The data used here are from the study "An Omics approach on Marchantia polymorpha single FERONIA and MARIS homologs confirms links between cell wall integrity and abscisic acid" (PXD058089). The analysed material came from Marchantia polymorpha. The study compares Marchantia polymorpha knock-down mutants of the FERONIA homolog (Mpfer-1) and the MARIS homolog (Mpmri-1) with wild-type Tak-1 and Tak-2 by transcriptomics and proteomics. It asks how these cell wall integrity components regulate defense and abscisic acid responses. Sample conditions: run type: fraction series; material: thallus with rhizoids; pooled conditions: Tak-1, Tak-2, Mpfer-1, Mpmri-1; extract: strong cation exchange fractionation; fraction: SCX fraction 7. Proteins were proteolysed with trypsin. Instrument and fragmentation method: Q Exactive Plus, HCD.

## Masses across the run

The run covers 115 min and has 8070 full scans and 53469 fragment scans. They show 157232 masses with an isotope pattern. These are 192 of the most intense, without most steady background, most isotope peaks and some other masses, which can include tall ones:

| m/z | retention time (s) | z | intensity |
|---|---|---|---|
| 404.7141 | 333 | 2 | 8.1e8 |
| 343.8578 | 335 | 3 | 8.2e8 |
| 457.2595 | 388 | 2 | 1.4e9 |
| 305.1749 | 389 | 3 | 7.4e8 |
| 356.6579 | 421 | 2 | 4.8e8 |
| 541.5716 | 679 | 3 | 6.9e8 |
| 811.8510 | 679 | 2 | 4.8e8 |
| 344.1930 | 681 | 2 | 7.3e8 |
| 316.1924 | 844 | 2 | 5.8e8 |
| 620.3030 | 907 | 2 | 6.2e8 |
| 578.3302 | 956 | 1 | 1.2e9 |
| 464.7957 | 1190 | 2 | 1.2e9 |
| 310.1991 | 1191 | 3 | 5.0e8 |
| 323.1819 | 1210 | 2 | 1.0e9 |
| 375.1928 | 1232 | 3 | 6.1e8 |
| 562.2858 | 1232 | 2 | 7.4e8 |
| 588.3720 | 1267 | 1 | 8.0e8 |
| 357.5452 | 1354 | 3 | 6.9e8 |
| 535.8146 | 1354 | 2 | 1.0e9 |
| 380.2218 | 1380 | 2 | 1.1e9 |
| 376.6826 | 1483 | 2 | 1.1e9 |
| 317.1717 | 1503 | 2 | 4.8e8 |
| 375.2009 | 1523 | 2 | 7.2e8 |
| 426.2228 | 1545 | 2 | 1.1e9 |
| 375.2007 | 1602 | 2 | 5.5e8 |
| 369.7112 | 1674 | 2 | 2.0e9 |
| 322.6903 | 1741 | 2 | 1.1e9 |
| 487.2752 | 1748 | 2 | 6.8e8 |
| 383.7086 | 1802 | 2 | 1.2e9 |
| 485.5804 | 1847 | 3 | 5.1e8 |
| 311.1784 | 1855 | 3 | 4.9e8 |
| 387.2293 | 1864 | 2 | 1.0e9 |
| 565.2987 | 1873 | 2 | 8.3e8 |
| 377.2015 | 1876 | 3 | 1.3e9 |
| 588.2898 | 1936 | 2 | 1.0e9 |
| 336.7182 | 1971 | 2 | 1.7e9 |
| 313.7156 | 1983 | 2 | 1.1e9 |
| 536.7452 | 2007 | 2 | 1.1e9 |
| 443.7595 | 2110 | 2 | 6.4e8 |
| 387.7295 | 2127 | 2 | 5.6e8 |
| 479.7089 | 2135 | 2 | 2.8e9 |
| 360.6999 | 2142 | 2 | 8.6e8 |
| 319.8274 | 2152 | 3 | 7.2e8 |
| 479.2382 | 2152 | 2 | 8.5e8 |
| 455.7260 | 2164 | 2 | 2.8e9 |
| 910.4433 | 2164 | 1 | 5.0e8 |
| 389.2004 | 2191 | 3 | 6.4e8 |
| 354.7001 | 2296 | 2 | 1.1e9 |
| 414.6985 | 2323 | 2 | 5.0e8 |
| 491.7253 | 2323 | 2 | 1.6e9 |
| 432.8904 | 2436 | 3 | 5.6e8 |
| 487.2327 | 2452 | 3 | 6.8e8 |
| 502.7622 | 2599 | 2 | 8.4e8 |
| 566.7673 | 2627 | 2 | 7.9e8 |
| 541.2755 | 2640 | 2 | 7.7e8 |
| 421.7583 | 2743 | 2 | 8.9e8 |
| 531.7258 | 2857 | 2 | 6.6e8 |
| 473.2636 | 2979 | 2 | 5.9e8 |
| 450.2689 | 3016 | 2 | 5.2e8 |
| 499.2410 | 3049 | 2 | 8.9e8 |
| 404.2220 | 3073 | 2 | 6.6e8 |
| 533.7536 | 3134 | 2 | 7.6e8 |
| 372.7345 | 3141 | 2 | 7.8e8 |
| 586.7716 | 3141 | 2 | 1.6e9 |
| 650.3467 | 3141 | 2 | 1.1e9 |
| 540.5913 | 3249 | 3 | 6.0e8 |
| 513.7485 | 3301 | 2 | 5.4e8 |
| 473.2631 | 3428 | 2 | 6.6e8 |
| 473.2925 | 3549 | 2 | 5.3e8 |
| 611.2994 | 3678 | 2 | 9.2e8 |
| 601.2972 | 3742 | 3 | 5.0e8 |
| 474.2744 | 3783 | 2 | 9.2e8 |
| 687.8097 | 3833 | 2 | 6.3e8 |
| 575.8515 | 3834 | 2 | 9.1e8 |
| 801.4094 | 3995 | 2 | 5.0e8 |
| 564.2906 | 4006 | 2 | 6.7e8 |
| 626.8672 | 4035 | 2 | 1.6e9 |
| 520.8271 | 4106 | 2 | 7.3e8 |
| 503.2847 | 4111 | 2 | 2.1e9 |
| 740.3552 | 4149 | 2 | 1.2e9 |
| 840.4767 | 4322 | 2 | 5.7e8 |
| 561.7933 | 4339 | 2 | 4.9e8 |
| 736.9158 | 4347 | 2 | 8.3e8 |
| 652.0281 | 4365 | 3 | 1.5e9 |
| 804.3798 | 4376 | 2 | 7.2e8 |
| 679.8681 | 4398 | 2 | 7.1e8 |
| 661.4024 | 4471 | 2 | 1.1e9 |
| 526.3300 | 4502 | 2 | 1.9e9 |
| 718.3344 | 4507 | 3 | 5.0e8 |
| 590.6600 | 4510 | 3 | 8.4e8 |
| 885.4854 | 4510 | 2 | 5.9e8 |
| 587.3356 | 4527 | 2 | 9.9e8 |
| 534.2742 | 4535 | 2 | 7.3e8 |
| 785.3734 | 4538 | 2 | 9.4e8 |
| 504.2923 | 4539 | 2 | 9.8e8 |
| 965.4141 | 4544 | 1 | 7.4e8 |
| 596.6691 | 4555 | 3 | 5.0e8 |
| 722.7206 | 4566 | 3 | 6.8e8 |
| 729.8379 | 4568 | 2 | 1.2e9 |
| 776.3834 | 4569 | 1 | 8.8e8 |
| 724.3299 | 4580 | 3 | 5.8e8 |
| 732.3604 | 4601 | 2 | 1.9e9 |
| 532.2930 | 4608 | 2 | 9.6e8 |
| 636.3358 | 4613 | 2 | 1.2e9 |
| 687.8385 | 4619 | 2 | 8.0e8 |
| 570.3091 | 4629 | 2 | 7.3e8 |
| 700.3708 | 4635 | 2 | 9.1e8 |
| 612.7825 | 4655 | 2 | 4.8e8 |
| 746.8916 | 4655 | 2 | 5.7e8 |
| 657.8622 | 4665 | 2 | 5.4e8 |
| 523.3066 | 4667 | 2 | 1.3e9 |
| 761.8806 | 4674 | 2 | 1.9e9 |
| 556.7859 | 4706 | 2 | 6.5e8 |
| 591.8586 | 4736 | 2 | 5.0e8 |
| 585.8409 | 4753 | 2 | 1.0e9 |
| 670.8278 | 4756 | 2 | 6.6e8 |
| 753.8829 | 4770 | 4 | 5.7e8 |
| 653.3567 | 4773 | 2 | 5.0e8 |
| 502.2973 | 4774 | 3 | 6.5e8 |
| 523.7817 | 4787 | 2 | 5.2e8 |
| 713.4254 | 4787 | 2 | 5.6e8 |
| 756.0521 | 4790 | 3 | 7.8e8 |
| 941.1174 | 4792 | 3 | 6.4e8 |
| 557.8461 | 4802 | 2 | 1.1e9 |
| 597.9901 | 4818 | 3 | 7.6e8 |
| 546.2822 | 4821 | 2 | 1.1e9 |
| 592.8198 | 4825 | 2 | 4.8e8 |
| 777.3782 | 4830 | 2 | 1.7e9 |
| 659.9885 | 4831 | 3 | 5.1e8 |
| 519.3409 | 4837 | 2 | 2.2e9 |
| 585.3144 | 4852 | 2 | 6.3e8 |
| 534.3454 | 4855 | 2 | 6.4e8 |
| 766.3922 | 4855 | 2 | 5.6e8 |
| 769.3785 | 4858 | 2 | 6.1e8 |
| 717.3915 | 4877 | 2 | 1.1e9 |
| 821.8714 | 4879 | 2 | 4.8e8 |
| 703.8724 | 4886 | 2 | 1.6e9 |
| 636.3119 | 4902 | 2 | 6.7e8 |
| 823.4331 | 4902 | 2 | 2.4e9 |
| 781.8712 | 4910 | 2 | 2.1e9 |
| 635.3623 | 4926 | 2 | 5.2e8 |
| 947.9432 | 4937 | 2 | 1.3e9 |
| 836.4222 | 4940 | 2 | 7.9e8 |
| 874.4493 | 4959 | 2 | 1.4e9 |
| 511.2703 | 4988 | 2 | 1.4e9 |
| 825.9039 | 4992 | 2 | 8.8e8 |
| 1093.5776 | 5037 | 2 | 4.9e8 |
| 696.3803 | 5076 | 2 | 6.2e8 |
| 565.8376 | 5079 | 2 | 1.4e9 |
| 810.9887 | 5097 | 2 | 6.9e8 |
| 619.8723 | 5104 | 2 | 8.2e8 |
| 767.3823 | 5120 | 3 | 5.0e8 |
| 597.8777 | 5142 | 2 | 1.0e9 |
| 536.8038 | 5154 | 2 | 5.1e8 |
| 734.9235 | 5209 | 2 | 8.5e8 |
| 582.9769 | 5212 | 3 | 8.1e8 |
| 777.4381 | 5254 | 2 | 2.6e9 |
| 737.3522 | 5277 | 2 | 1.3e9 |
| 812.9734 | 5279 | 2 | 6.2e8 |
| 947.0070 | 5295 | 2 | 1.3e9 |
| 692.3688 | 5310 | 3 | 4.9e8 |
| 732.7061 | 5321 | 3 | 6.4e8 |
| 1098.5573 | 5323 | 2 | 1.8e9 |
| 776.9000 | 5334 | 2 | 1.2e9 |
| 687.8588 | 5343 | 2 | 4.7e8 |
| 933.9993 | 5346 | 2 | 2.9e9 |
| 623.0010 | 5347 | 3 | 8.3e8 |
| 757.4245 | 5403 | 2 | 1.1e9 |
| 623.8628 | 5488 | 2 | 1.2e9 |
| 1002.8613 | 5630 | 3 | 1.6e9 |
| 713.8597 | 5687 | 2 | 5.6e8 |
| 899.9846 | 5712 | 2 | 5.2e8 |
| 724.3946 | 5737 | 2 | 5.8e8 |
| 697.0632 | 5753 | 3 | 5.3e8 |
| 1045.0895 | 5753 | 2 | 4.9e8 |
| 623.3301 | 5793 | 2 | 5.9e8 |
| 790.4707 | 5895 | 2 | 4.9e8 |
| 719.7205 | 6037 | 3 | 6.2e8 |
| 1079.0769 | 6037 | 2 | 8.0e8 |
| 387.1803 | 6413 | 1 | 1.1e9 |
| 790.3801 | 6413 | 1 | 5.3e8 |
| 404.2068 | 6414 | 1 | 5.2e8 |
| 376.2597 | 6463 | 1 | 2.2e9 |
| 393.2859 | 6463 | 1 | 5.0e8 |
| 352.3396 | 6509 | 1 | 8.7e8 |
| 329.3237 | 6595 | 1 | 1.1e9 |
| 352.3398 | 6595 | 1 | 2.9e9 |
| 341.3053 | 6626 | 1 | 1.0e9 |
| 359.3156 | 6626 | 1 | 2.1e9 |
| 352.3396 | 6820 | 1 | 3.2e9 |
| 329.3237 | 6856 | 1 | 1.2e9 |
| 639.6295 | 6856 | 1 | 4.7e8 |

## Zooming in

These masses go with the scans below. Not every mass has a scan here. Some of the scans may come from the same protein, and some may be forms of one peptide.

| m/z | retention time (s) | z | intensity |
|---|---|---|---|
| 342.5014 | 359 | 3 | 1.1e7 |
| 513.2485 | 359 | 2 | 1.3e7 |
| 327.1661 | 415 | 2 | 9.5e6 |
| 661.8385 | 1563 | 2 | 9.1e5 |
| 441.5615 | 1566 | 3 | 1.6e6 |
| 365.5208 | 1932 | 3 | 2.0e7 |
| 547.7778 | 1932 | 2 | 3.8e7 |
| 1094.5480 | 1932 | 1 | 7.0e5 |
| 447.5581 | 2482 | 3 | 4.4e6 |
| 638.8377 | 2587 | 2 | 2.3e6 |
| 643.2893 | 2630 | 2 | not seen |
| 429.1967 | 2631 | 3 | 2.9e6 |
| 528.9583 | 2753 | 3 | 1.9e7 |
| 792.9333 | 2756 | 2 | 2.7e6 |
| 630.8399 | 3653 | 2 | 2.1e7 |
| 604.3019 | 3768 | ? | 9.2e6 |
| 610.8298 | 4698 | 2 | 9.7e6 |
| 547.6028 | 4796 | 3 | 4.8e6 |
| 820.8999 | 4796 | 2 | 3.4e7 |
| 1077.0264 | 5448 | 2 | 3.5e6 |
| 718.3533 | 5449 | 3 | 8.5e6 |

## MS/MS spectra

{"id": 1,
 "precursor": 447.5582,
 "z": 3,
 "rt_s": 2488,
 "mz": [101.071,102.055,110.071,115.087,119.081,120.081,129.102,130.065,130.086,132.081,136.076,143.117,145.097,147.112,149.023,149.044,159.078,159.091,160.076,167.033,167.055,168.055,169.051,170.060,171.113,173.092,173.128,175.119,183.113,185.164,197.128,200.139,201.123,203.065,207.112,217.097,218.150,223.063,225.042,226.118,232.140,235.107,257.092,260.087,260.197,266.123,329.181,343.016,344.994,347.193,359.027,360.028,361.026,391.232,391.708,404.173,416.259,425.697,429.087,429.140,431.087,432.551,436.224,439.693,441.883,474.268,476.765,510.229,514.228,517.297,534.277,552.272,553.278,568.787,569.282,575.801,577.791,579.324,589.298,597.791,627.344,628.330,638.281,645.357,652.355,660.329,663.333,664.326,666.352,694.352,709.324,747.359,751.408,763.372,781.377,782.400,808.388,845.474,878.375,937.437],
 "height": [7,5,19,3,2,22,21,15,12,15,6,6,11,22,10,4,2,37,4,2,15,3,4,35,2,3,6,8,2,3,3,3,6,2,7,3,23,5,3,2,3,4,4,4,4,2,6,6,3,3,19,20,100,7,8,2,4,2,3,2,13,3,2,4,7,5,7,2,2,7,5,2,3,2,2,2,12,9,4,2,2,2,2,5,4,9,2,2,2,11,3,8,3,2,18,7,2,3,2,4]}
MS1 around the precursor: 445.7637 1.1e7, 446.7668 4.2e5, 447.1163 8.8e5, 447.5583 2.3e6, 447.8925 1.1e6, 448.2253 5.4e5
Peaks accounted for: 101.071 is imm Q, 102.055 is imm E, 110.071 is imm H, 129.102 is y1-H2O, 130.086 is y1-NH3, 147.112 is y1, 159.091 is imm W, 200.139 is y2-H2O, 201.123 is y2-NH3, 218.150 is y2, 260.087 is int SDG, 329.181 is y3-H2O, 347.193 is y3, 391.708 is y7²⁺, 404.173 is b7-NH3²⁺, 439.693 is b8-NH3²⁺, 441.883 is prec-NH3³⁺, 476.765 is y9²⁺, 517.297 is y5, 534.277 is y10²⁺, 568.787 is y11-H2O²⁺, 569.282 is y11-NH3²⁺, 577.791 is y11²⁺, 597.791 is b11²⁺, 627.344 is y6-H2O, 628.330 is y6-NH3, 645.357 is y6, 782.400 is y7, 878.375 is b8-NH3
Proposed sequence: WSDGLHQAVEAK [65%]; WSDGIHQAVEAK [35%]
Leucine and isoleucine cannot be told apart here.
Protein: Protein translocase subunit SecA (Mp_5g09750, A0AAF6BGP6)
Probably co-isolated: ISDYGLAR (2+, m/z 447.74): 175.119 is y1, 416.259 is y4, 579.324 is y5, 694.352 is y6, 781.377 is y7

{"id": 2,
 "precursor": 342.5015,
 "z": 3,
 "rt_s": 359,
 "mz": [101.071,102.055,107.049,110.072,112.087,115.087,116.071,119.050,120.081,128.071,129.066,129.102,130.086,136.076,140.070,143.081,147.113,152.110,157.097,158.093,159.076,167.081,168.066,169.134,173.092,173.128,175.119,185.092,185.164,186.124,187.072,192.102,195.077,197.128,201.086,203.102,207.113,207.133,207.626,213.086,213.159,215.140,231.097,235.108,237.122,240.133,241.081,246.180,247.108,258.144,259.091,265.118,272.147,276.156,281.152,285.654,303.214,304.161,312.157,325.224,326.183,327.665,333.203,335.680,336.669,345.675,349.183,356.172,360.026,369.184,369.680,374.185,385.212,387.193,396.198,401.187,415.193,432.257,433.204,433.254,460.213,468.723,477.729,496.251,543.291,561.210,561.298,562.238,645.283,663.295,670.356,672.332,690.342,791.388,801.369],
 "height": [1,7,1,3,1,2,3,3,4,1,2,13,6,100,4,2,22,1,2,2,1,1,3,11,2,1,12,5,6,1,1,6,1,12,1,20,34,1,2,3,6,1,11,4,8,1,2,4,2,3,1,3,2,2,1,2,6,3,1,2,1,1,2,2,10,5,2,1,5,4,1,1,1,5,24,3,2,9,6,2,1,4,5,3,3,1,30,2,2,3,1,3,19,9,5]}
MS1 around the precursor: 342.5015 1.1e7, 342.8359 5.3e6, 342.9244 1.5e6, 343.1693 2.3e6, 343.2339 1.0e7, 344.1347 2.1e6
Peaks accounted for: 102.055 is imm E, 112.087 is imm R-NH3, 129.102 is y1-H2O, 130.086 is y1-NH3, 136.076 is imm Y, 147.113 is y1, 152.110 is y2²⁺, 203.102 is int TE-CO, 207.113 is a2, 207.626 is y3-H2O²⁺, 213.086 is int TE-H2O, 231.097 is int TE, 235.108 is b2, 237.122 is int YT-CO, 241.081 is int EE-H2O, 247.108 is int YT-H2O, 259.091 is int EE, 265.118 is int YT, 272.147 is y4-H2O²⁺, 281.152 is y4²⁺, 303.214 is y2, 336.669 is y5-H2O²⁺, 345.675 is y5²⁺, 387.193 is y6-H2O²⁺, 396.198 is y6²⁺, 415.193 is int EER, 432.257 is y3, 468.723 is y7-H2O²⁺, 477.729 is y7²⁺, 543.291 is y4-H2O, 561.298 is y4, 672.332 is y5-H2O, 690.342 is y5, 791.388 is y6
Proposed sequence: AYTEEERK [99%]
Protein: Protein translocase subunit SecA (Mp_5g09750, A0AAF6BGP6)

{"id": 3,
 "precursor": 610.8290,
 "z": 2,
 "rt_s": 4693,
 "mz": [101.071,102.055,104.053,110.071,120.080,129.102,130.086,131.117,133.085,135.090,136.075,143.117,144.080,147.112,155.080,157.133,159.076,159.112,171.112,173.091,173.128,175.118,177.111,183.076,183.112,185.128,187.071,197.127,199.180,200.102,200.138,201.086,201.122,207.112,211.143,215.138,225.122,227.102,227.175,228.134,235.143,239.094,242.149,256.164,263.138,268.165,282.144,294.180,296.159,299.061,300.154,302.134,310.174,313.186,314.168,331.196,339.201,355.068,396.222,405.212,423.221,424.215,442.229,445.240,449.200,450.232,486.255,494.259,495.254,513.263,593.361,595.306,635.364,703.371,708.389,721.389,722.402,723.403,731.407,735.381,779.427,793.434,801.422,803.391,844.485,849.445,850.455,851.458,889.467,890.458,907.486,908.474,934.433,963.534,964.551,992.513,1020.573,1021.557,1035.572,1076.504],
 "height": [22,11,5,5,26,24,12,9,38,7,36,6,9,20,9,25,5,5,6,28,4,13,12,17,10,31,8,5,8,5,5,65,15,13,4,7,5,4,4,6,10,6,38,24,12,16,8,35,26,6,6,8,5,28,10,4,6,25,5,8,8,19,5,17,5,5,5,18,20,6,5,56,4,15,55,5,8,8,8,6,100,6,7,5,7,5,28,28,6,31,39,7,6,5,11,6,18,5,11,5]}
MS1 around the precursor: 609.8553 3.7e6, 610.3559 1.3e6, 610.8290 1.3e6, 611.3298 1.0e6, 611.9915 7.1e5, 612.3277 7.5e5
Peaks accounted for: 101.071 is imm Q, 102.055 is a1, 120.080 is imm F, 129.102 is y1-H2O, 130.086 is y1-NH3, 147.112 is y1, 157.133 is int AL-CO, 173.091 is a2, 183.076 is b2-H2O, 185.128 is int AL, 197.127 is int IT-H2O, 200.102 is int QA, 201.086 is b2, 215.138 is int IT, 242.149 is int LQ, 294.180 is y2, 296.159 is b3-H2O, 302.134 is int TAE, 313.186 is int ALQ, 314.168 is b3, 405.212 is y3-H2O, 423.221 is y3, 424.215 is b4-H2O, 442.229 is b4, 445.240 is y8-H2O²⁺, 449.200 is int TAEF, 494.259 is y4, 495.254 is b5-H2O, 513.263 is b5, 595.306 is y5, 708.389 is y6, 779.427 is y7, 889.467 is y8-H2O, 890.458 is y8-NH3, 907.486 is y8, 1020.573 is y9
Proposed sequence: EALQAITAEFK [99%]
Protein: Protein translocase subunit SecA (Mp_5g09750, A0AAF6BGP6)

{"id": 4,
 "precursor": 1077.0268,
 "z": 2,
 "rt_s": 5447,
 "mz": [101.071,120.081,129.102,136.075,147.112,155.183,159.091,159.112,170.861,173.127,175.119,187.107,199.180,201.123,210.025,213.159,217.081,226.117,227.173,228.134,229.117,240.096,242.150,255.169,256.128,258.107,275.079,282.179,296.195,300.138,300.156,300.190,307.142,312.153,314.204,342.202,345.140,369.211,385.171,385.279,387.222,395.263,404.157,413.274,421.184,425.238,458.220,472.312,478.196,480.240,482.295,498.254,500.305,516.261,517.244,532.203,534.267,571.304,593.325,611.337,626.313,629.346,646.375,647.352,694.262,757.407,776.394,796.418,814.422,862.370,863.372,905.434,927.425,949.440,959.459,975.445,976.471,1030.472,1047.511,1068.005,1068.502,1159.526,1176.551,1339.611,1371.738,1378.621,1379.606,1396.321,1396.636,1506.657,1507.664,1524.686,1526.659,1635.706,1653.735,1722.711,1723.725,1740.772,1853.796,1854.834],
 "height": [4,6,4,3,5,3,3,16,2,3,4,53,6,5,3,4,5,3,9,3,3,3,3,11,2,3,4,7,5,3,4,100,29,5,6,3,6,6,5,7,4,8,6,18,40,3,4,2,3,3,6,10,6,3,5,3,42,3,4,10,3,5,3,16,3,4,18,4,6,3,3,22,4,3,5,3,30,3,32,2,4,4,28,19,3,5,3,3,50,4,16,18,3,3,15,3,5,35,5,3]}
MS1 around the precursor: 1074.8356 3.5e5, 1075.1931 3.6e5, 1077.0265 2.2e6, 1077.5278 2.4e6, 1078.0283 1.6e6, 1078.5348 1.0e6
Peaks accounted for: 101.071 is imm Q, 129.102 is y1-H2O, 136.075 is imm Y, 147.112 is y1, 159.112 is a2, 173.127 is int LS-CO, 187.107 is b2, 199.180 is int LL-CO, 201.123 is int LS, 213.159 is int VL, 217.081 is int SE, 227.173 is int LL, 228.134 is int LN, 240.096 is int EQ-H2O, 258.107 is int EQ, 275.079 is int NC(cam), 282.179 is b3-H2O, 296.195 is int LLS-H2O, 300.190 is b3, 307.142 is y2, 314.204 is int LLS, 345.140 is int SEQ, 385.279 is a4, 395.263 is b4-H2O, 404.157 is y3-NH3, 413.274 is b4, 421.184 is y3, 458.220 is int LSEQ, 472.312 is a5, 482.295 is b5-H2O, 500.305 is b5, 516.261 is y4-H2O, 517.244 is y4-NH3, 534.267 is y4, 611.337 is b6-H2O, 629.346 is b6, 647.352 is y5, 757.407 is b7, 776.394 is y6, 796.418 is b8-H2O, 814.422 is b8, 862.370 is y15-NH3²⁺, 905.434 is y7, 927.425 is y16²⁺, 976.471 is y8, 1047.511 is y9, 1068.005 is prec-H2O²⁺, 1068.502 is prec-NH3²⁺, 1159.526 is y10-NH3, 1176.551 is y10, 1339.611 is y11, 1378.621 is y12-H2O, 1379.606 is y12-NH3, 1396.636 is y12, 1507.664 is y13-NH3, 1524.686 is y13, 1653.735 is y14, 1723.725 is y15-NH3, 1740.772 is y15
Proposed sequence: SVLLSEQGYEAAEEILNC(cam)K [99%]
Protein: Protein translocase subunit SecA (Mp_5g09750, A0AAF6BGP6)

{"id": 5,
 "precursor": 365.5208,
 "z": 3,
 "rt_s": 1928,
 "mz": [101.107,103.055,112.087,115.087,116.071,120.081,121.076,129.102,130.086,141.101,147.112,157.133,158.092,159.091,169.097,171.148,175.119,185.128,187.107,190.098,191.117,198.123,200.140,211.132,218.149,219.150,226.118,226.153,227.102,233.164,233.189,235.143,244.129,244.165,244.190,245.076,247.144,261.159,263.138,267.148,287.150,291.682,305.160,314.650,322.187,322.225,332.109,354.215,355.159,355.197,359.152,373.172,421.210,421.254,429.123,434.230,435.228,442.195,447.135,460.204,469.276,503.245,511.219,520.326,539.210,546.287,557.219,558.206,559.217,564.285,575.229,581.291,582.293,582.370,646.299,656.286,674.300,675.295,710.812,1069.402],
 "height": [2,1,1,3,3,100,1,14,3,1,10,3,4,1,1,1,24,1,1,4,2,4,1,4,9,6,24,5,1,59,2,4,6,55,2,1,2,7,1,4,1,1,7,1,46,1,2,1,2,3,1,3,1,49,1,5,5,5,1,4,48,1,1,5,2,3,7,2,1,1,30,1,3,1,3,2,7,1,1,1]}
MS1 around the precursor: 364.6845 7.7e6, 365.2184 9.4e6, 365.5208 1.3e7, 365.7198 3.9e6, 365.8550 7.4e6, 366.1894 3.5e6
Peaks accounted for: 101.107 is a1, 112.087 is imm R-NH3, 120.081 is imm F, 158.092 is y1-NH3, 175.119 is y1, 211.132 is y3²⁺, 219.150 is int VF-CO, 226.118 is b2-H2O, 227.102 is b2-NH3, 244.129 is b2, 245.076 is int DE, 247.144 is int VF, 305.160 is y2-NH3, 322.187 is y2, 332.109 is int DES, 355.159 is b3-H2O, 373.172 is b3, 421.254 is y3, 442.195 is b4-H2O, 447.135 is int DESD, 460.204 is b4, 520.326 is y4, 557.219 is b5-H2O, 558.206 is b5-NH3, 575.229 is b5, 646.299 is a6, 656.286 is b6-H2O, 674.300 is b6
Proposed sequence: KDESDVVFR [99%]
Protein: Protein translocase subunit SecA (Mp_5g09750, A0AAF6BGP6)

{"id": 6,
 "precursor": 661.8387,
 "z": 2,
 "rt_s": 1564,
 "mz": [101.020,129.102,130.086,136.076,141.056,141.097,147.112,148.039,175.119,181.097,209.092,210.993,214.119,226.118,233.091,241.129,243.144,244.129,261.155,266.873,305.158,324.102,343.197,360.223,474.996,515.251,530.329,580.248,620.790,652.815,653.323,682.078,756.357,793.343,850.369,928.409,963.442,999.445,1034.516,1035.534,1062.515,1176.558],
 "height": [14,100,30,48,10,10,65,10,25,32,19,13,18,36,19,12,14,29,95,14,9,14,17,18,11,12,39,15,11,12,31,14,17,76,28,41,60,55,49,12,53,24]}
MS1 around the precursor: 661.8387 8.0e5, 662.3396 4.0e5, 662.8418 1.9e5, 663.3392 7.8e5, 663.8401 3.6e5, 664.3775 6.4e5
Peaks accounted for: 129.102 is y1-H2O, 130.086 is y1-NH3, 136.076 is imm Y, 147.112 is y1, 214.119 is int VN, 241.129 is b2-NH3, 243.144 is y2-H2O, 244.129 is y2-NH3, 261.155 is y2, 343.197 is y3-NH3, 360.223 is y3, 515.251 is b4, 530.329 is y5, 653.323 is prec-NH3²⁺, 793.343 is b6, 850.369 is b7, 963.442 is b8, 1034.516 is a9, 1062.515 is b9, 1176.558 is b10
Proposed sequence: TRQEYN(deam)GLVNK [99%]
Protein: Protein translocase subunit SecA (Mp_5g09750, A0AAF6BGP6)

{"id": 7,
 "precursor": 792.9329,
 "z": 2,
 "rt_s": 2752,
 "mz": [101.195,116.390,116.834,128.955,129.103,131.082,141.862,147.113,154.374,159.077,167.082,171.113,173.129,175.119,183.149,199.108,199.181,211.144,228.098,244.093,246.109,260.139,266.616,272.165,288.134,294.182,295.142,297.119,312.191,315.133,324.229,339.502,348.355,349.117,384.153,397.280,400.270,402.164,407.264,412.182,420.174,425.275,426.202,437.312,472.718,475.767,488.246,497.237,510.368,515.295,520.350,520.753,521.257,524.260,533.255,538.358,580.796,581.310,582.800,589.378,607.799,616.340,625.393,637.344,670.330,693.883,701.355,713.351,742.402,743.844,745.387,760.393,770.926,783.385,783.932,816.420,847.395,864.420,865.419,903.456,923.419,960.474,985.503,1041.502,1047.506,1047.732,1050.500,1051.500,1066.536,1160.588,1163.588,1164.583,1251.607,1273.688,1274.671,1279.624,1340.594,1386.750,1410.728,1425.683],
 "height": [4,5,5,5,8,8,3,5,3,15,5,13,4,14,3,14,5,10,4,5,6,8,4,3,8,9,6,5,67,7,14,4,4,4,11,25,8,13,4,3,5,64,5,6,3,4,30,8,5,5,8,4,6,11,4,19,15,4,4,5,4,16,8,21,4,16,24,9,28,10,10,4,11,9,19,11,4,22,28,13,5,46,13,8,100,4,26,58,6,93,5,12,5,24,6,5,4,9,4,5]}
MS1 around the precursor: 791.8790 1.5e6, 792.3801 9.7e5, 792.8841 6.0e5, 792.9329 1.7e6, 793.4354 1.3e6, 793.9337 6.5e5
Peaks accounted for: 171.113 is a2, 175.119 is y1, 183.149 is int PL-CO, 199.108 is b2, 211.144 is int PL, 294.182 is b3-H2O, 312.191 is b3, 324.229 is int PLI, 397.280 is a4, 407.264 is b4-H2O, 425.275 is b4, 437.312 is int PLII, 488.246 is y4, 510.368 is a5, 520.350 is b5-H2O, 524.260 is y10²⁺, 538.358 is b5, 580.796 is y11²⁺, 616.340 is y5, 625.393 is b6, 637.344 is y12²⁺, 693.883 is y13²⁺, 742.402 is y14²⁺, 745.387 is y6, 783.932 is prec-H2O²⁺, 816.420 is y7, 903.456 is y8, 960.474 is y9, 1047.506 is y10, 1160.588 is y11, 1273.688 is y12, 1386.750 is y13, 1410.728 is b14
Proposed sequence: TPLIISGSAEKPSER [99%]
Protein: Protein translocase subunit SecA (Mp_5g09750, A0AAF6BGP6)
Probably co-isolated: SASSSIWYGEDRPK (2+, m/z 791.88): 147.113 is y1, 159.077 is b2, 246.109 is b3, 400.270 is y3, 420.174 is b5, 515.295 is y4, 533.255 is b6, 701.355 is y6, 864.420 is y7, 1050.500 is y8, 1163.588 is y9

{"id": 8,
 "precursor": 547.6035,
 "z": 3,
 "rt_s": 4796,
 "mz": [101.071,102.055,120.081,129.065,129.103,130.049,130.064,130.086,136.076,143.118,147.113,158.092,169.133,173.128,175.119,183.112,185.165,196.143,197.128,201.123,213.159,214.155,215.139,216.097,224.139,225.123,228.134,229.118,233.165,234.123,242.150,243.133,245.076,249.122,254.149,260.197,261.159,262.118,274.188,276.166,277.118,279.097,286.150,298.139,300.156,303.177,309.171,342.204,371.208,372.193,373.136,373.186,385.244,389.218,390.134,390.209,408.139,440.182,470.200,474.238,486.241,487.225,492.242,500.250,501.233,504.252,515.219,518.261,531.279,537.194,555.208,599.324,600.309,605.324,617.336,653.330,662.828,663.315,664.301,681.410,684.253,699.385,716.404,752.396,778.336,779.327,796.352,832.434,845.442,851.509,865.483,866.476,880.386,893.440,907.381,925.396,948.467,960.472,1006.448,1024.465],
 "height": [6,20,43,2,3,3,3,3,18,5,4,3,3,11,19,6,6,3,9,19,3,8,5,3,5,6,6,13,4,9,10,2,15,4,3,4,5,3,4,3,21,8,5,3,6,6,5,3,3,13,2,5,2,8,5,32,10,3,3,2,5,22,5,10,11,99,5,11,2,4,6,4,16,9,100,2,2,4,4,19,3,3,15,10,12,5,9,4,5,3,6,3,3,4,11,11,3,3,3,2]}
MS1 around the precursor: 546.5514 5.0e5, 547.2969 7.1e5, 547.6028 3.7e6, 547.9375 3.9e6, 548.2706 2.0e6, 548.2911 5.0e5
Peaks accounted for: 101.071 is a1, 102.055 is imm E, 120.081 is imm F, 136.076 is imm Y, 158.092 is y1-NH3, 175.119 is y1, 185.165 is int VL-CO, 201.123 is int EV-CO, 213.159 is int VL, 214.155 is a2, 216.097 is int SQ, 224.139 is b2-H2O, 225.123 is b2-NH3, 228.134 is int LN, 229.118 is int EV, 233.165 is int LF-CO, 242.150 is b2, 245.076 is int DE, 249.122 is int FE-CO, 261.159 is int LF, 277.118 is int FE, 279.097 is int YD, 286.150 is y2-NH3, 303.177 is y2, 309.171 is y5²⁺, 342.204 is int EVL, 371.208 is b3-H2O, 372.193 is b3-NH3, 373.186 is y3-NH3, 389.218 is b3, 390.209 is y3, 408.139 is int EYD, 440.182 is int FEY, 486.241 is y4-H2O, 487.225 is y4-NH3, 500.250 is b4-H2O, 501.233 is b4-NH3, 504.252 is y4, 518.261 is b4, 555.208 is int FEYD, 599.324 is y5-H2O, 600.309 is y5-NH3, 617.336 is y5, 663.315 is b5-H2O, 664.301 is b5-NH3, 716.404 is y6, 778.336 is b6-H2O, 779.327 is b6-NH3, 796.352 is b6, 845.442 is y7, 907.381 is b7-H2O, 925.396 is b7, 960.472 is y8, 1006.448 is b8-H2O, 1024.465 is b8
Proposed sequence: QLFEYDEVLNSQR [99%]
Protein: Protein translocase subunit SecA (Mp_5g09750, A0AAF6BGP6)

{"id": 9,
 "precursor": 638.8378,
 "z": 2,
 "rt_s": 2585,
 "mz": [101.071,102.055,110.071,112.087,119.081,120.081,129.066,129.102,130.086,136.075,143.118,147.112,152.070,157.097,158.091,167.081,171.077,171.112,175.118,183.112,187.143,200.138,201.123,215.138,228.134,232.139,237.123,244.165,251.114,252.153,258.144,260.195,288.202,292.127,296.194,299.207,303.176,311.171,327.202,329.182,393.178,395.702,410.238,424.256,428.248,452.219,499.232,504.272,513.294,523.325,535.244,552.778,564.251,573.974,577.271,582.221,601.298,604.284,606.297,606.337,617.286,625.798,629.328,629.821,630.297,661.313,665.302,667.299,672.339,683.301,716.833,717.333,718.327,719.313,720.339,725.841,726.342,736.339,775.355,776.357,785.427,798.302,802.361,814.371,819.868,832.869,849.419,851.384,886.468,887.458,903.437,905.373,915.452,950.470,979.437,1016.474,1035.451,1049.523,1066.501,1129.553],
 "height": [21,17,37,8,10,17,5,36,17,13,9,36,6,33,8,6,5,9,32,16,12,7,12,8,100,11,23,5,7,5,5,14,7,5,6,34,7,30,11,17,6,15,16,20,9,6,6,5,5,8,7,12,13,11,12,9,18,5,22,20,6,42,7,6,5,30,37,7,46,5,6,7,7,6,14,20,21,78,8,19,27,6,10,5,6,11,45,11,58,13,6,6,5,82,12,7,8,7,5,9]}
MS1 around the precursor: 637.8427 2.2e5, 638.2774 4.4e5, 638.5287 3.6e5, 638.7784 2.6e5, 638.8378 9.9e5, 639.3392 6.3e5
Peaks accounted for: 112.087 is imm R-NH3, 129.102 is a2, 157.097 is b2, 158.091 is y1-NH3, 175.118 is y1, 200.138 is a3, 228.134 is b3, 232.139 is y2, 299.207 is a4, 303.176 is y3, 327.202 is b4, 329.182 is int GAVT, 410.238 is b5-H2O, 428.248 is b5, 523.325 is b6-H2O, 564.251 is y5, 665.302 is y6, 672.339 is y7-CH4SO, 718.327 is y7-H2O, 719.313 is y7-NH3, 736.339 is y7, 785.427 is y8-CH4SO, 849.419 is y8, 886.468 is y9-CH4SO, 950.470 is y9
Proposed sequence: VGAVTIATNM(ox)AGR [99%]
Protein: Protein translocase subunit SecA (Mp_5g09750, A0AAF6BGP6)

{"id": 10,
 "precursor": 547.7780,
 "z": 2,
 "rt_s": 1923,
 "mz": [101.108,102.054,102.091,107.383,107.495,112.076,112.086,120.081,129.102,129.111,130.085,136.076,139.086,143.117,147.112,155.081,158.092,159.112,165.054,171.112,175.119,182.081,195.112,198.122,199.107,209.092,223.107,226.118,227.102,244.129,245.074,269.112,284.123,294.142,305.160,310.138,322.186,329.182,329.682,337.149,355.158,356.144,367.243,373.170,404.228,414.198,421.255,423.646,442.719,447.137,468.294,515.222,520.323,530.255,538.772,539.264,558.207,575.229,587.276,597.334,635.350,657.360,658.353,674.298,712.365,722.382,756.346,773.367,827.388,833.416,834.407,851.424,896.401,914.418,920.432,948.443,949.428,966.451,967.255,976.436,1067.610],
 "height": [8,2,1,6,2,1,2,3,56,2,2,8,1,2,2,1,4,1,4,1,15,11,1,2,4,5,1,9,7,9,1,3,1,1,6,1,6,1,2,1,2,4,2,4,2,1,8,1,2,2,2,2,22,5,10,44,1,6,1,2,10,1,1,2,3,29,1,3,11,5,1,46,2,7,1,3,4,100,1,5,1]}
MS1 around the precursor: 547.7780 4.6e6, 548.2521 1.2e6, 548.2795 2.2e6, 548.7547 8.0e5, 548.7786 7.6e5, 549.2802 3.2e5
The same neutral mass as scan 5, at another charge and at about the same time. The peaks in common include that scan's b2, b3, b5, b6, y1, y2, y3 and y4.
Peaks accounted for: 101.108 is a1, 102.054 is imm E, 112.086 is imm R-NH3, 120.081 is imm F, 158.092 is y1-NH3, 175.119 is y1, 226.118 is b2-H2O, 227.102 is b2-NH3, 244.129 is b2, 305.160 is y2-NH3, 322.186 is y2, 355.158 is b3-H2O, 356.144 is b3-NH3, 373.170 is b3, 404.228 is y3-NH3, 421.255 is y3, 447.137 is int DESD, 520.323 is y4, 538.772 is prec-H2O²⁺, 539.264 is prec-NH3²⁺, 558.207 is b5-NH3, 575.229 is b5, 635.350 is y5, 674.298 is b6, 722.382 is y6, 756.346 is b7-NH3, 773.367 is b7, 833.416 is y7-H2O, 851.424 is y7, 920.432 is b8, 948.443 is y8-H2O, 949.428 is y8-NH3, 966.451 is y8
Proposed sequence: KDESDVVFR [99%]
Protein: Protein translocase subunit SecA (Mp_5g09750, A0AAF6BGP6)
Probably co-isolated: RPITEDDSY (2+, m/z 548.25): 182.081 is y1, 269.112 is y2, 367.243 is b3, 468.294 is b4, 597.334 is b5, 712.365 is b6, 827.388 is b7, 914.418 is b8

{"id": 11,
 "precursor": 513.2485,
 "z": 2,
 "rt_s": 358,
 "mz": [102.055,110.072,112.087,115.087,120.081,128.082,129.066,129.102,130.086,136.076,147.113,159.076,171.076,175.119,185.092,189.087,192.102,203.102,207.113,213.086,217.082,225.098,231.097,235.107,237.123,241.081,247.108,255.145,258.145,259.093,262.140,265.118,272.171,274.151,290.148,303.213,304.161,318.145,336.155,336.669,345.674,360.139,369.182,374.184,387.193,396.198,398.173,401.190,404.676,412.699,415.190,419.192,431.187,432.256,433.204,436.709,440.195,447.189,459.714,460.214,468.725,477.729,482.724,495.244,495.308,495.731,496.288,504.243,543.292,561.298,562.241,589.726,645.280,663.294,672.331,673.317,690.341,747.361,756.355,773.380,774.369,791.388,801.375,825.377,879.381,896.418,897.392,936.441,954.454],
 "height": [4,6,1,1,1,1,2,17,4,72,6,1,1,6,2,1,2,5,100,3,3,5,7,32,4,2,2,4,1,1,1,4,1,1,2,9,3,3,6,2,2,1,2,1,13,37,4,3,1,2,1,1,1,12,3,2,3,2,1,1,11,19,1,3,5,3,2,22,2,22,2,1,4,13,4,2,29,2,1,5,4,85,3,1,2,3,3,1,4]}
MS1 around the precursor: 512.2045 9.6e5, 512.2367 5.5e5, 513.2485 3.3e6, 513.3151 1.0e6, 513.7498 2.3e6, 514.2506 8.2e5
Same neutral mass as scan 2, in a different charge state and at about the same time. Shared peaks include scan 2's y2, y3, y4, y5, y5²⁺, y6, y6²⁺ and y7²⁺.
Peaks accounted for: 102.055 is imm E, 112.087 is imm R-NH3, 129.102 is y1-H2O, 130.086 is y1-NH3, 136.076 is imm Y, 147.113 is y1, 203.102 is int TE-CO, 207.113 is a2, 213.086 is int TE-H2O, 231.097 is int TE, 235.107 is b2, 237.123 is int YT-CO, 241.081 is int EE-H2O, 247.108 is int YT-H2O, 259.093 is int EE, 265.118 is int YT, 303.213 is y2, 318.145 is b3-H2O, 336.155 is b3, 336.669 is y5-H2O²⁺, 345.674 is y5²⁺, 360.139 is int TEE, 387.193 is y6-H2O²⁺, 396.198 is y6²⁺, 415.190 is int EER, 431.187 is b7-H2O²⁺, 432.256 is y3, 440.195 is b7²⁺, 447.189 is b4-H2O, 468.725 is y7-H2O²⁺, 477.729 is y7²⁺, 504.243 is prec-H2O²⁺, 543.292 is y4-H2O, 561.298 is y4, 672.331 is y5-H2O, 673.317 is y5-NH3, 690.341 is y5, 773.380 is y6-H2O, 774.369 is y6-NH3, 791.388 is y6, 879.381 is b7, 936.441 is y7-H2O, 954.454 is y7
Proposed sequence: AYTEEERK [99%]
Protein: Protein translocase subunit SecA (Mp_5g09750, A0AAF6BGP6)

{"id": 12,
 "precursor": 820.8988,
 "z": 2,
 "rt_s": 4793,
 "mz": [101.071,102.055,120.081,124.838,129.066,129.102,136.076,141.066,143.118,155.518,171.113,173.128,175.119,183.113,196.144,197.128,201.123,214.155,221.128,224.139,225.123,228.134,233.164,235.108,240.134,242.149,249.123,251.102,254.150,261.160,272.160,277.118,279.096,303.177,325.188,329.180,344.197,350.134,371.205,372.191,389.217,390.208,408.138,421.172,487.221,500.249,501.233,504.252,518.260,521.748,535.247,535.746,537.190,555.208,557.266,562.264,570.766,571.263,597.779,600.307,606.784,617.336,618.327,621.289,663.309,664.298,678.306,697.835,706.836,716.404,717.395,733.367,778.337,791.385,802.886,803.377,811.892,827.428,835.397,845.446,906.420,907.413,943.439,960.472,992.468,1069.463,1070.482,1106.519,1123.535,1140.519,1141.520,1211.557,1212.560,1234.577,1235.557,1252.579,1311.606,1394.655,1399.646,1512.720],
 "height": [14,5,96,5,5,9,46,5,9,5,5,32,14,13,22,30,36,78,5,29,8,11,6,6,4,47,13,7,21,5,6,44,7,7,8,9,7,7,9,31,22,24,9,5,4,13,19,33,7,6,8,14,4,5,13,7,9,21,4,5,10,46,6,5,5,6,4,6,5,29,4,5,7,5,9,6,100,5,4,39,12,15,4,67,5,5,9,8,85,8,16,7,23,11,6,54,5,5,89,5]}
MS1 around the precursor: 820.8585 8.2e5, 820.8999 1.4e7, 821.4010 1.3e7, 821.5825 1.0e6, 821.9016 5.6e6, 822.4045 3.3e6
Same neutral mass as scan 8, at another charge and at about the same time. The peaks in common include that scan's y1, y2, y3, y4, y5, y6, y7 and y8.
Peaks accounted for: 101.071 is a1, 102.055 is imm E, 120.081 is imm F, 136.076 is imm Y, 175.119 is y1, 214.155 is a2, 224.139 is b2-H2O, 225.123 is b2-NH3, 228.134 is int LN, 233.164 is int LF-CO, 242.149 is b2, 249.123 is int FE-CO, 251.102 is int YD-CO, 261.160 is int LF, 277.118 is int FE, 279.096 is int YD, 303.177 is y2, 371.205 is b3-H2O, 372.191 is b3-NH3, 389.217 is b3, 390.208 is y3, 408.138 is int EYD, 487.221 is y4-NH3, 500.249 is b4-H2O, 501.233 is b4-NH3, 504.252 is y4, 518.260 is b4, 555.208 is int FEYD, 600.307 is y5-NH3, 617.336 is y5, 663.309 is b5-H2O, 664.298 is b5-NH3, 716.404 is y6, 778.337 is b6-H2O, 811.892 is prec-H2O²⁺, 827.428 is y7-H2O, 845.446 is y7, 943.439 is y8-NH3, 960.472 is y8, 1106.519 is y9-NH3, 1123.535 is y9, 1235.557 is y10-NH3, 1252.579 is y10, 1399.646 is y11, 1512.720 is y12
Proposed sequence: QLFEYDEVLNSQR [99%]
Protein: Protein translocase subunit SecA (Mp_5g09750, A0AAF6BGP6)

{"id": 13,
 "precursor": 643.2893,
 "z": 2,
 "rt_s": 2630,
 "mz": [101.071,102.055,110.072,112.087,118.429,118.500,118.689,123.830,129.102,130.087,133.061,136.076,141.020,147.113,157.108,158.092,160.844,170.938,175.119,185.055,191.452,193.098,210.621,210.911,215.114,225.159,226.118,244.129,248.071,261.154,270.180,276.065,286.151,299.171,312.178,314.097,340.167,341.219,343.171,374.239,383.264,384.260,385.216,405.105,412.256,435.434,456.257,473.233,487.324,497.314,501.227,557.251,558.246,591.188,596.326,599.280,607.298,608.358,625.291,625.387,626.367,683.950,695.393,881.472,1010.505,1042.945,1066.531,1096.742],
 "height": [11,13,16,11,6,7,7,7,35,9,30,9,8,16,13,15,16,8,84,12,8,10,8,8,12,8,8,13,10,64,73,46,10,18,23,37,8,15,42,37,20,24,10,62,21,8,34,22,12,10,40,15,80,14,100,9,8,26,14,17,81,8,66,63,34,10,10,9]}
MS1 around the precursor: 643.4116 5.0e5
Peaks accounted for: 101.071 is imm Q, 102.055 is imm E, 110.072 is imm H, 112.087 is imm R-NH3, 157.108 is y1-H2O, 158.092 is y1-NH3, 175.119 is y1, 248.071 is a2, 276.065 is b2, 312.178 is y2, 405.105 is b3, 591.188 is b4, 596.326 is y5, 695.393 is y6, 881.472 is y7
Proposed sequence: DC(cam)EWVGQVHR [99%]
Protein: Protein translocase subunit SecA (Mp_5g09750, A0AAF6BGP6)

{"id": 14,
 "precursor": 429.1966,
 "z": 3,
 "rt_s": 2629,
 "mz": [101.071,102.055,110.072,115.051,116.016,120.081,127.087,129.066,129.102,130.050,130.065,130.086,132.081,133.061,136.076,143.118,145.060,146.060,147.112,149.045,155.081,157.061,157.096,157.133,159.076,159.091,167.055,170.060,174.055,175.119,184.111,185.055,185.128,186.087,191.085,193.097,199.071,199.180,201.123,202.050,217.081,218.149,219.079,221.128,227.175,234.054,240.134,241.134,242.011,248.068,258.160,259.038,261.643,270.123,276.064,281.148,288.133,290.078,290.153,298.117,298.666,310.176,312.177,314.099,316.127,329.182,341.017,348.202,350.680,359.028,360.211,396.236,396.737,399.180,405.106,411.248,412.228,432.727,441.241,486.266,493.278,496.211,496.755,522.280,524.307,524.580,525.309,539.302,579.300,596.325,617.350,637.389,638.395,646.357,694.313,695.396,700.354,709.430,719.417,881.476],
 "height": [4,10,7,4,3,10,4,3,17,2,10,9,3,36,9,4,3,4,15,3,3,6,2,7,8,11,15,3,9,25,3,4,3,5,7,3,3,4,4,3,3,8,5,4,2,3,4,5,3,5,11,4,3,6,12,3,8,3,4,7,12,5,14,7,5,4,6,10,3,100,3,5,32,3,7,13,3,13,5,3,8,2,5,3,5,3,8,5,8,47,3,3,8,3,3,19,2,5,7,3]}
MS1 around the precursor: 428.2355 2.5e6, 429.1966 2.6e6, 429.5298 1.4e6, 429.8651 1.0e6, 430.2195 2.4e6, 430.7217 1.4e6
The same neutral mass as scan 13, in a different charge state and at about the same time. Shared peaks include scan 13's b2, b3, y1, y2, y5, y6 and y7.
Peaks accounted for: 101.071 is imm Q, 102.055 is imm E, 110.072 is imm H, 159.091 is imm W, 175.119 is y1, 248.068 is a2, 261.643 is y4-NH3²⁺, 276.064 is b2, 290.153 is y5-NH3²⁺, 298.666 is y5²⁺, 312.177 is y2, 348.202 is y6²⁺, 405.106 is b3, 411.248 is y3, 432.727 is y7-NH3²⁺, 441.241 is y7²⁺, 496.755 is y8-H2O²⁺, 522.280 is y4-NH3, 539.302 is y4, 579.300 is y5-NH3, 596.325 is y5, 695.396 is y6, 881.476 is y7
Proposed sequence: DC(cam)EWVGQVHR [99%]
Protein: Protein translocase subunit SecA (Mp_5g09750, A0AAF6BGP6)

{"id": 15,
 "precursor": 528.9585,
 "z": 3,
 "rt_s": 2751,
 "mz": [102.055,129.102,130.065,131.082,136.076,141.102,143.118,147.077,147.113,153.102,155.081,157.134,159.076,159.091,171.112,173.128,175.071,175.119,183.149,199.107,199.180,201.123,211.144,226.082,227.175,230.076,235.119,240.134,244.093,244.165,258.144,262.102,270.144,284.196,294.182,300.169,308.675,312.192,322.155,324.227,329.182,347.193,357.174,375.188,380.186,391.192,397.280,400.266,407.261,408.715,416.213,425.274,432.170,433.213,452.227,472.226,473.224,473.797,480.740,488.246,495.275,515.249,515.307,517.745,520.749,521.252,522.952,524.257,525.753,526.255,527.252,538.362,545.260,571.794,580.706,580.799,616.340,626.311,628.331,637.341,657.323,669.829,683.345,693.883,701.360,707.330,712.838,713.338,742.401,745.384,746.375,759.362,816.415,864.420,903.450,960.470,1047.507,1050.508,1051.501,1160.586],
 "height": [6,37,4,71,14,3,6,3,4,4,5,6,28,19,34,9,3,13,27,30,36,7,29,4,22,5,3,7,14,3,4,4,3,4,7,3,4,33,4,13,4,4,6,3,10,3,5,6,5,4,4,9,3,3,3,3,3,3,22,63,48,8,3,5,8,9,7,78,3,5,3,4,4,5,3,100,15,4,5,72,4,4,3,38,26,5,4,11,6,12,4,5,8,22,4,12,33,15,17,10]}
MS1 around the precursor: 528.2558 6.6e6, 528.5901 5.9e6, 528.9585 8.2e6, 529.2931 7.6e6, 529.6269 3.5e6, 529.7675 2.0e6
Same neutral mass as scan 7, at another charge and at about the same time. Recurring here: scan 7's y9, y10, y10²⁺, y11, y11²⁺, y12²⁺, y13²⁺ and y14²⁺.
Peaks accounted for: 102.055 is imm E, 131.082 is int SA-CO, 159.076 is int SA, 171.112 is a2, 173.128 is int IS-CO, 175.119 is y1, 183.149 is int PL-CO, 199.107 is b2, 199.180 is int LI-CO, 201.123 is int IS, 211.144 is int PL, 227.175 is int LI, 240.134 is int EK-H2O, 258.144 is int EK, 284.196 is a3, 294.182 is b3-H2O, 308.675 is y5²⁺, 312.192 is b3, 324.227 is int PLI, 329.182 is int AEK, 391.192 is y3, 397.280 is a4, 407.261 is b4-H2O, 408.715 is y7²⁺, 416.213 is int SAEK, 425.274 is b4, 452.227 is y8²⁺, 472.226 is y9-NH3²⁺, 480.740 is y9²⁺, 488.246 is y4, 495.275 is y14³⁺, 515.249 is y10-H2O²⁺, 522.952 is prec-H2O³⁺, 524.257 is y10²⁺, 538.362 is b5, 571.794 is y11-H2O²⁺, 580.799 is y11²⁺, 616.340 is y5, 628.331 is y12-H2O²⁺, 637.341 is y12²⁺, 693.883 is y13²⁺, 742.401 is y14²⁺, 745.384 is y6, 816.415 is y7, 903.450 is y8, 960.470 is y9, 1047.507 is y10, 1160.586 is y11
Proposed sequence: TPLIISGSAEKPSER [99%]
Protein: Protein translocase subunit SecA (Mp_5g09750, A0AAF6BGP6)

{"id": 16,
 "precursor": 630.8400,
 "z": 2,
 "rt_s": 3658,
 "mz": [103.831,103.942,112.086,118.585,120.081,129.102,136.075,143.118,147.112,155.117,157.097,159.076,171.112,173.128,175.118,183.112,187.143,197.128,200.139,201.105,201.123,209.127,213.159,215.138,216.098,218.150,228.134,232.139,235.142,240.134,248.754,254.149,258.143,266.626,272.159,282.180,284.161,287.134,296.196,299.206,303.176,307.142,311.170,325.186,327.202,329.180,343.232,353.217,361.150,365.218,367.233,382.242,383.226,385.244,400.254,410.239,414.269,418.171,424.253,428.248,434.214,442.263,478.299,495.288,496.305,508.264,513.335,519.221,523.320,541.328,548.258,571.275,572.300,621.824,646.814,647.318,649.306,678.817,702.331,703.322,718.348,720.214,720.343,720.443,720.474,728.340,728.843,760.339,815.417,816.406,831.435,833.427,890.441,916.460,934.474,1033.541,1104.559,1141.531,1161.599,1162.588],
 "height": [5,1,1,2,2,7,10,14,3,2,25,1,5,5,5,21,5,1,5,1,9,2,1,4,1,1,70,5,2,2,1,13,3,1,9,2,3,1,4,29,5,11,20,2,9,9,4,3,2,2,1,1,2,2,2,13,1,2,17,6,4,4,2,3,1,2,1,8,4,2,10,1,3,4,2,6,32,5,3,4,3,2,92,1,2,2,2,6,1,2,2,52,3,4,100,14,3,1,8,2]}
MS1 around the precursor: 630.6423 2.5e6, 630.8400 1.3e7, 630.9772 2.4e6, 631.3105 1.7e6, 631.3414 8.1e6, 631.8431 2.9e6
Against scan 9, the neutral mass is about 16.00 Da lighter. The peaks in common include that scan's b2, b3, b4, b5, y1, y2 and y3. Moved by the same mass: that scan's y5 to 548.258, y6 to 649.306, y7 to 720.343, y8 to 833.427, y9 to 934.474.
Peaks accounted for: 112.086 is imm R-NH3, 129.102 is a2, 143.118 is int AV-CO, 157.097 is b2, 171.112 is int AV, 175.118 is y1, 187.143 is int TI-CO, 197.128 is int TI-H2O, 200.139 is a3, 215.138 is int TI, 216.098 is int TN, 228.134 is b3, 232.139 is y2, 287.134 is int ATN, 299.206 is a4, 303.176 is y3, 327.202 is b4, 329.180 is int GAVT, 385.244 is int AVTI, 400.254 is a5, 410.239 is b5-H2O, 418.171 is int ATNM, 428.248 is b5, 434.214 is y4, 508.264 is y10-H2O²⁺, 513.335 is a6, 523.320 is b6-H2O, 541.328 is b6, 548.258 is y5, 572.300 is y12-H2O²⁺, 649.306 is y6, 702.331 is y7-H2O, 703.322 is y7-NH3, 720.343 is y7, 815.417 is y8-H2O, 816.406 is y8-NH3, 833.427 is y8, 916.460 is y9-H2O, 934.474 is y9, 1033.541 is y10, 1161.599 is y12
Proposed sequence: VGAVTIATNMAGR [99%]
Protein: Protein translocase subunit SecA (Mp_5g09750, A0AAF6BGP6)
Probably co-isolated: LSAVYGGTYM(ox)LAKPDC(cam)K (3+, m/z 630.64): 147.112 is y1, 201.123 is b2, 272.159 is b3, 307.142 is y2, 519.221 is y4, 647.318 is y5, 718.348 is y6, 831.435 is y7, 1141.531 is y9

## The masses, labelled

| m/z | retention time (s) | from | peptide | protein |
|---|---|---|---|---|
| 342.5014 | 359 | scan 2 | AYTEEERK | Protein translocase subunit SecA (A0AAF6BGP6) |
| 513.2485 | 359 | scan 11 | AYTEEERK | Protein translocase subunit SecA (A0AAF6BGP6) |
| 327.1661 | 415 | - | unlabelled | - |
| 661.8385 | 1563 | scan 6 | TRQEYN(deam)GLVNK | Protein translocase subunit SecA (A0AAF6BGP6) |
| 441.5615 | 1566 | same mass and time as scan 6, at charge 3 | TRQEYN(deam)GLVNK | Protein translocase subunit SecA (A0AAF6BGP6) |
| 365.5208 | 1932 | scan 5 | KDESDVVFR | Protein translocase subunit SecA (A0AAF6BGP6) |
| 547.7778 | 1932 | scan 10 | KDESDVVFR | Protein translocase subunit SecA (A0AAF6BGP6) |
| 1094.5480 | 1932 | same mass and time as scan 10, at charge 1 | KDESDVVFR | Protein translocase subunit SecA (A0AAF6BGP6) |
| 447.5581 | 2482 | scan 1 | WSDGLHQAVEAK (I or L uncertain) | Protein translocase subunit SecA (A0AAF6BGP6) |
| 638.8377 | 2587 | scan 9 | VGAVTIATNM(ox)AGR | Protein translocase subunit SecA (A0AAF6BGP6) |
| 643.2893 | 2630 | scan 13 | DC(cam)EWVGQVHR | Protein translocase subunit SecA (A0AAF6BGP6) |
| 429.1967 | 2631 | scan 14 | DC(cam)EWVGQVHR | Protein translocase subunit SecA (A0AAF6BGP6) |
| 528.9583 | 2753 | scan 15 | TPLIISGSAEKPSER | Protein translocase subunit SecA (A0AAF6BGP6) |
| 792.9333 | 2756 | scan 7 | TPLIISGSAEKPSER | Protein translocase subunit SecA (A0AAF6BGP6) |
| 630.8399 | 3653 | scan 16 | VGAVTIATNMAGR | Protein translocase subunit SecA (A0AAF6BGP6) |
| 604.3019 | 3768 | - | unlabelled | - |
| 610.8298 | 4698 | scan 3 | EALQAITAEFK | Protein translocase subunit SecA (A0AAF6BGP6) |
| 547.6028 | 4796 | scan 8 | QLFEYDEVLNSQR | Protein translocase subunit SecA (A0AAF6BGP6) |
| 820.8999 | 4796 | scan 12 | QLFEYDEVLNSQR | Protein translocase subunit SecA (A0AAF6BGP6) |
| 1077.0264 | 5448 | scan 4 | SVLLSEQGYEAAEEILNC(cam)K | Protein translocase subunit SecA (A0AAF6BGP6) |
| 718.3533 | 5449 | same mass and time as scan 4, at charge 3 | SVLLSEQGYEAAEEILNC(cam)K | Protein translocase subunit SecA (A0AAF6BGP6) |

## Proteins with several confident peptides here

- Scans 1, 2, 3, 4, 5, 6, 7, 8, 9, 10, 11, 12, 13, 14, 15 and 16: 10 peptides of Protein translocase subunit SecA (Mp_5g09750, A0AAF6BGP6). These scans cover residues 120-130, 242-251, 324-338, 363-381, 433-444, 505-513, 583-595, 706-724 and 821-833 of its 1058 residues.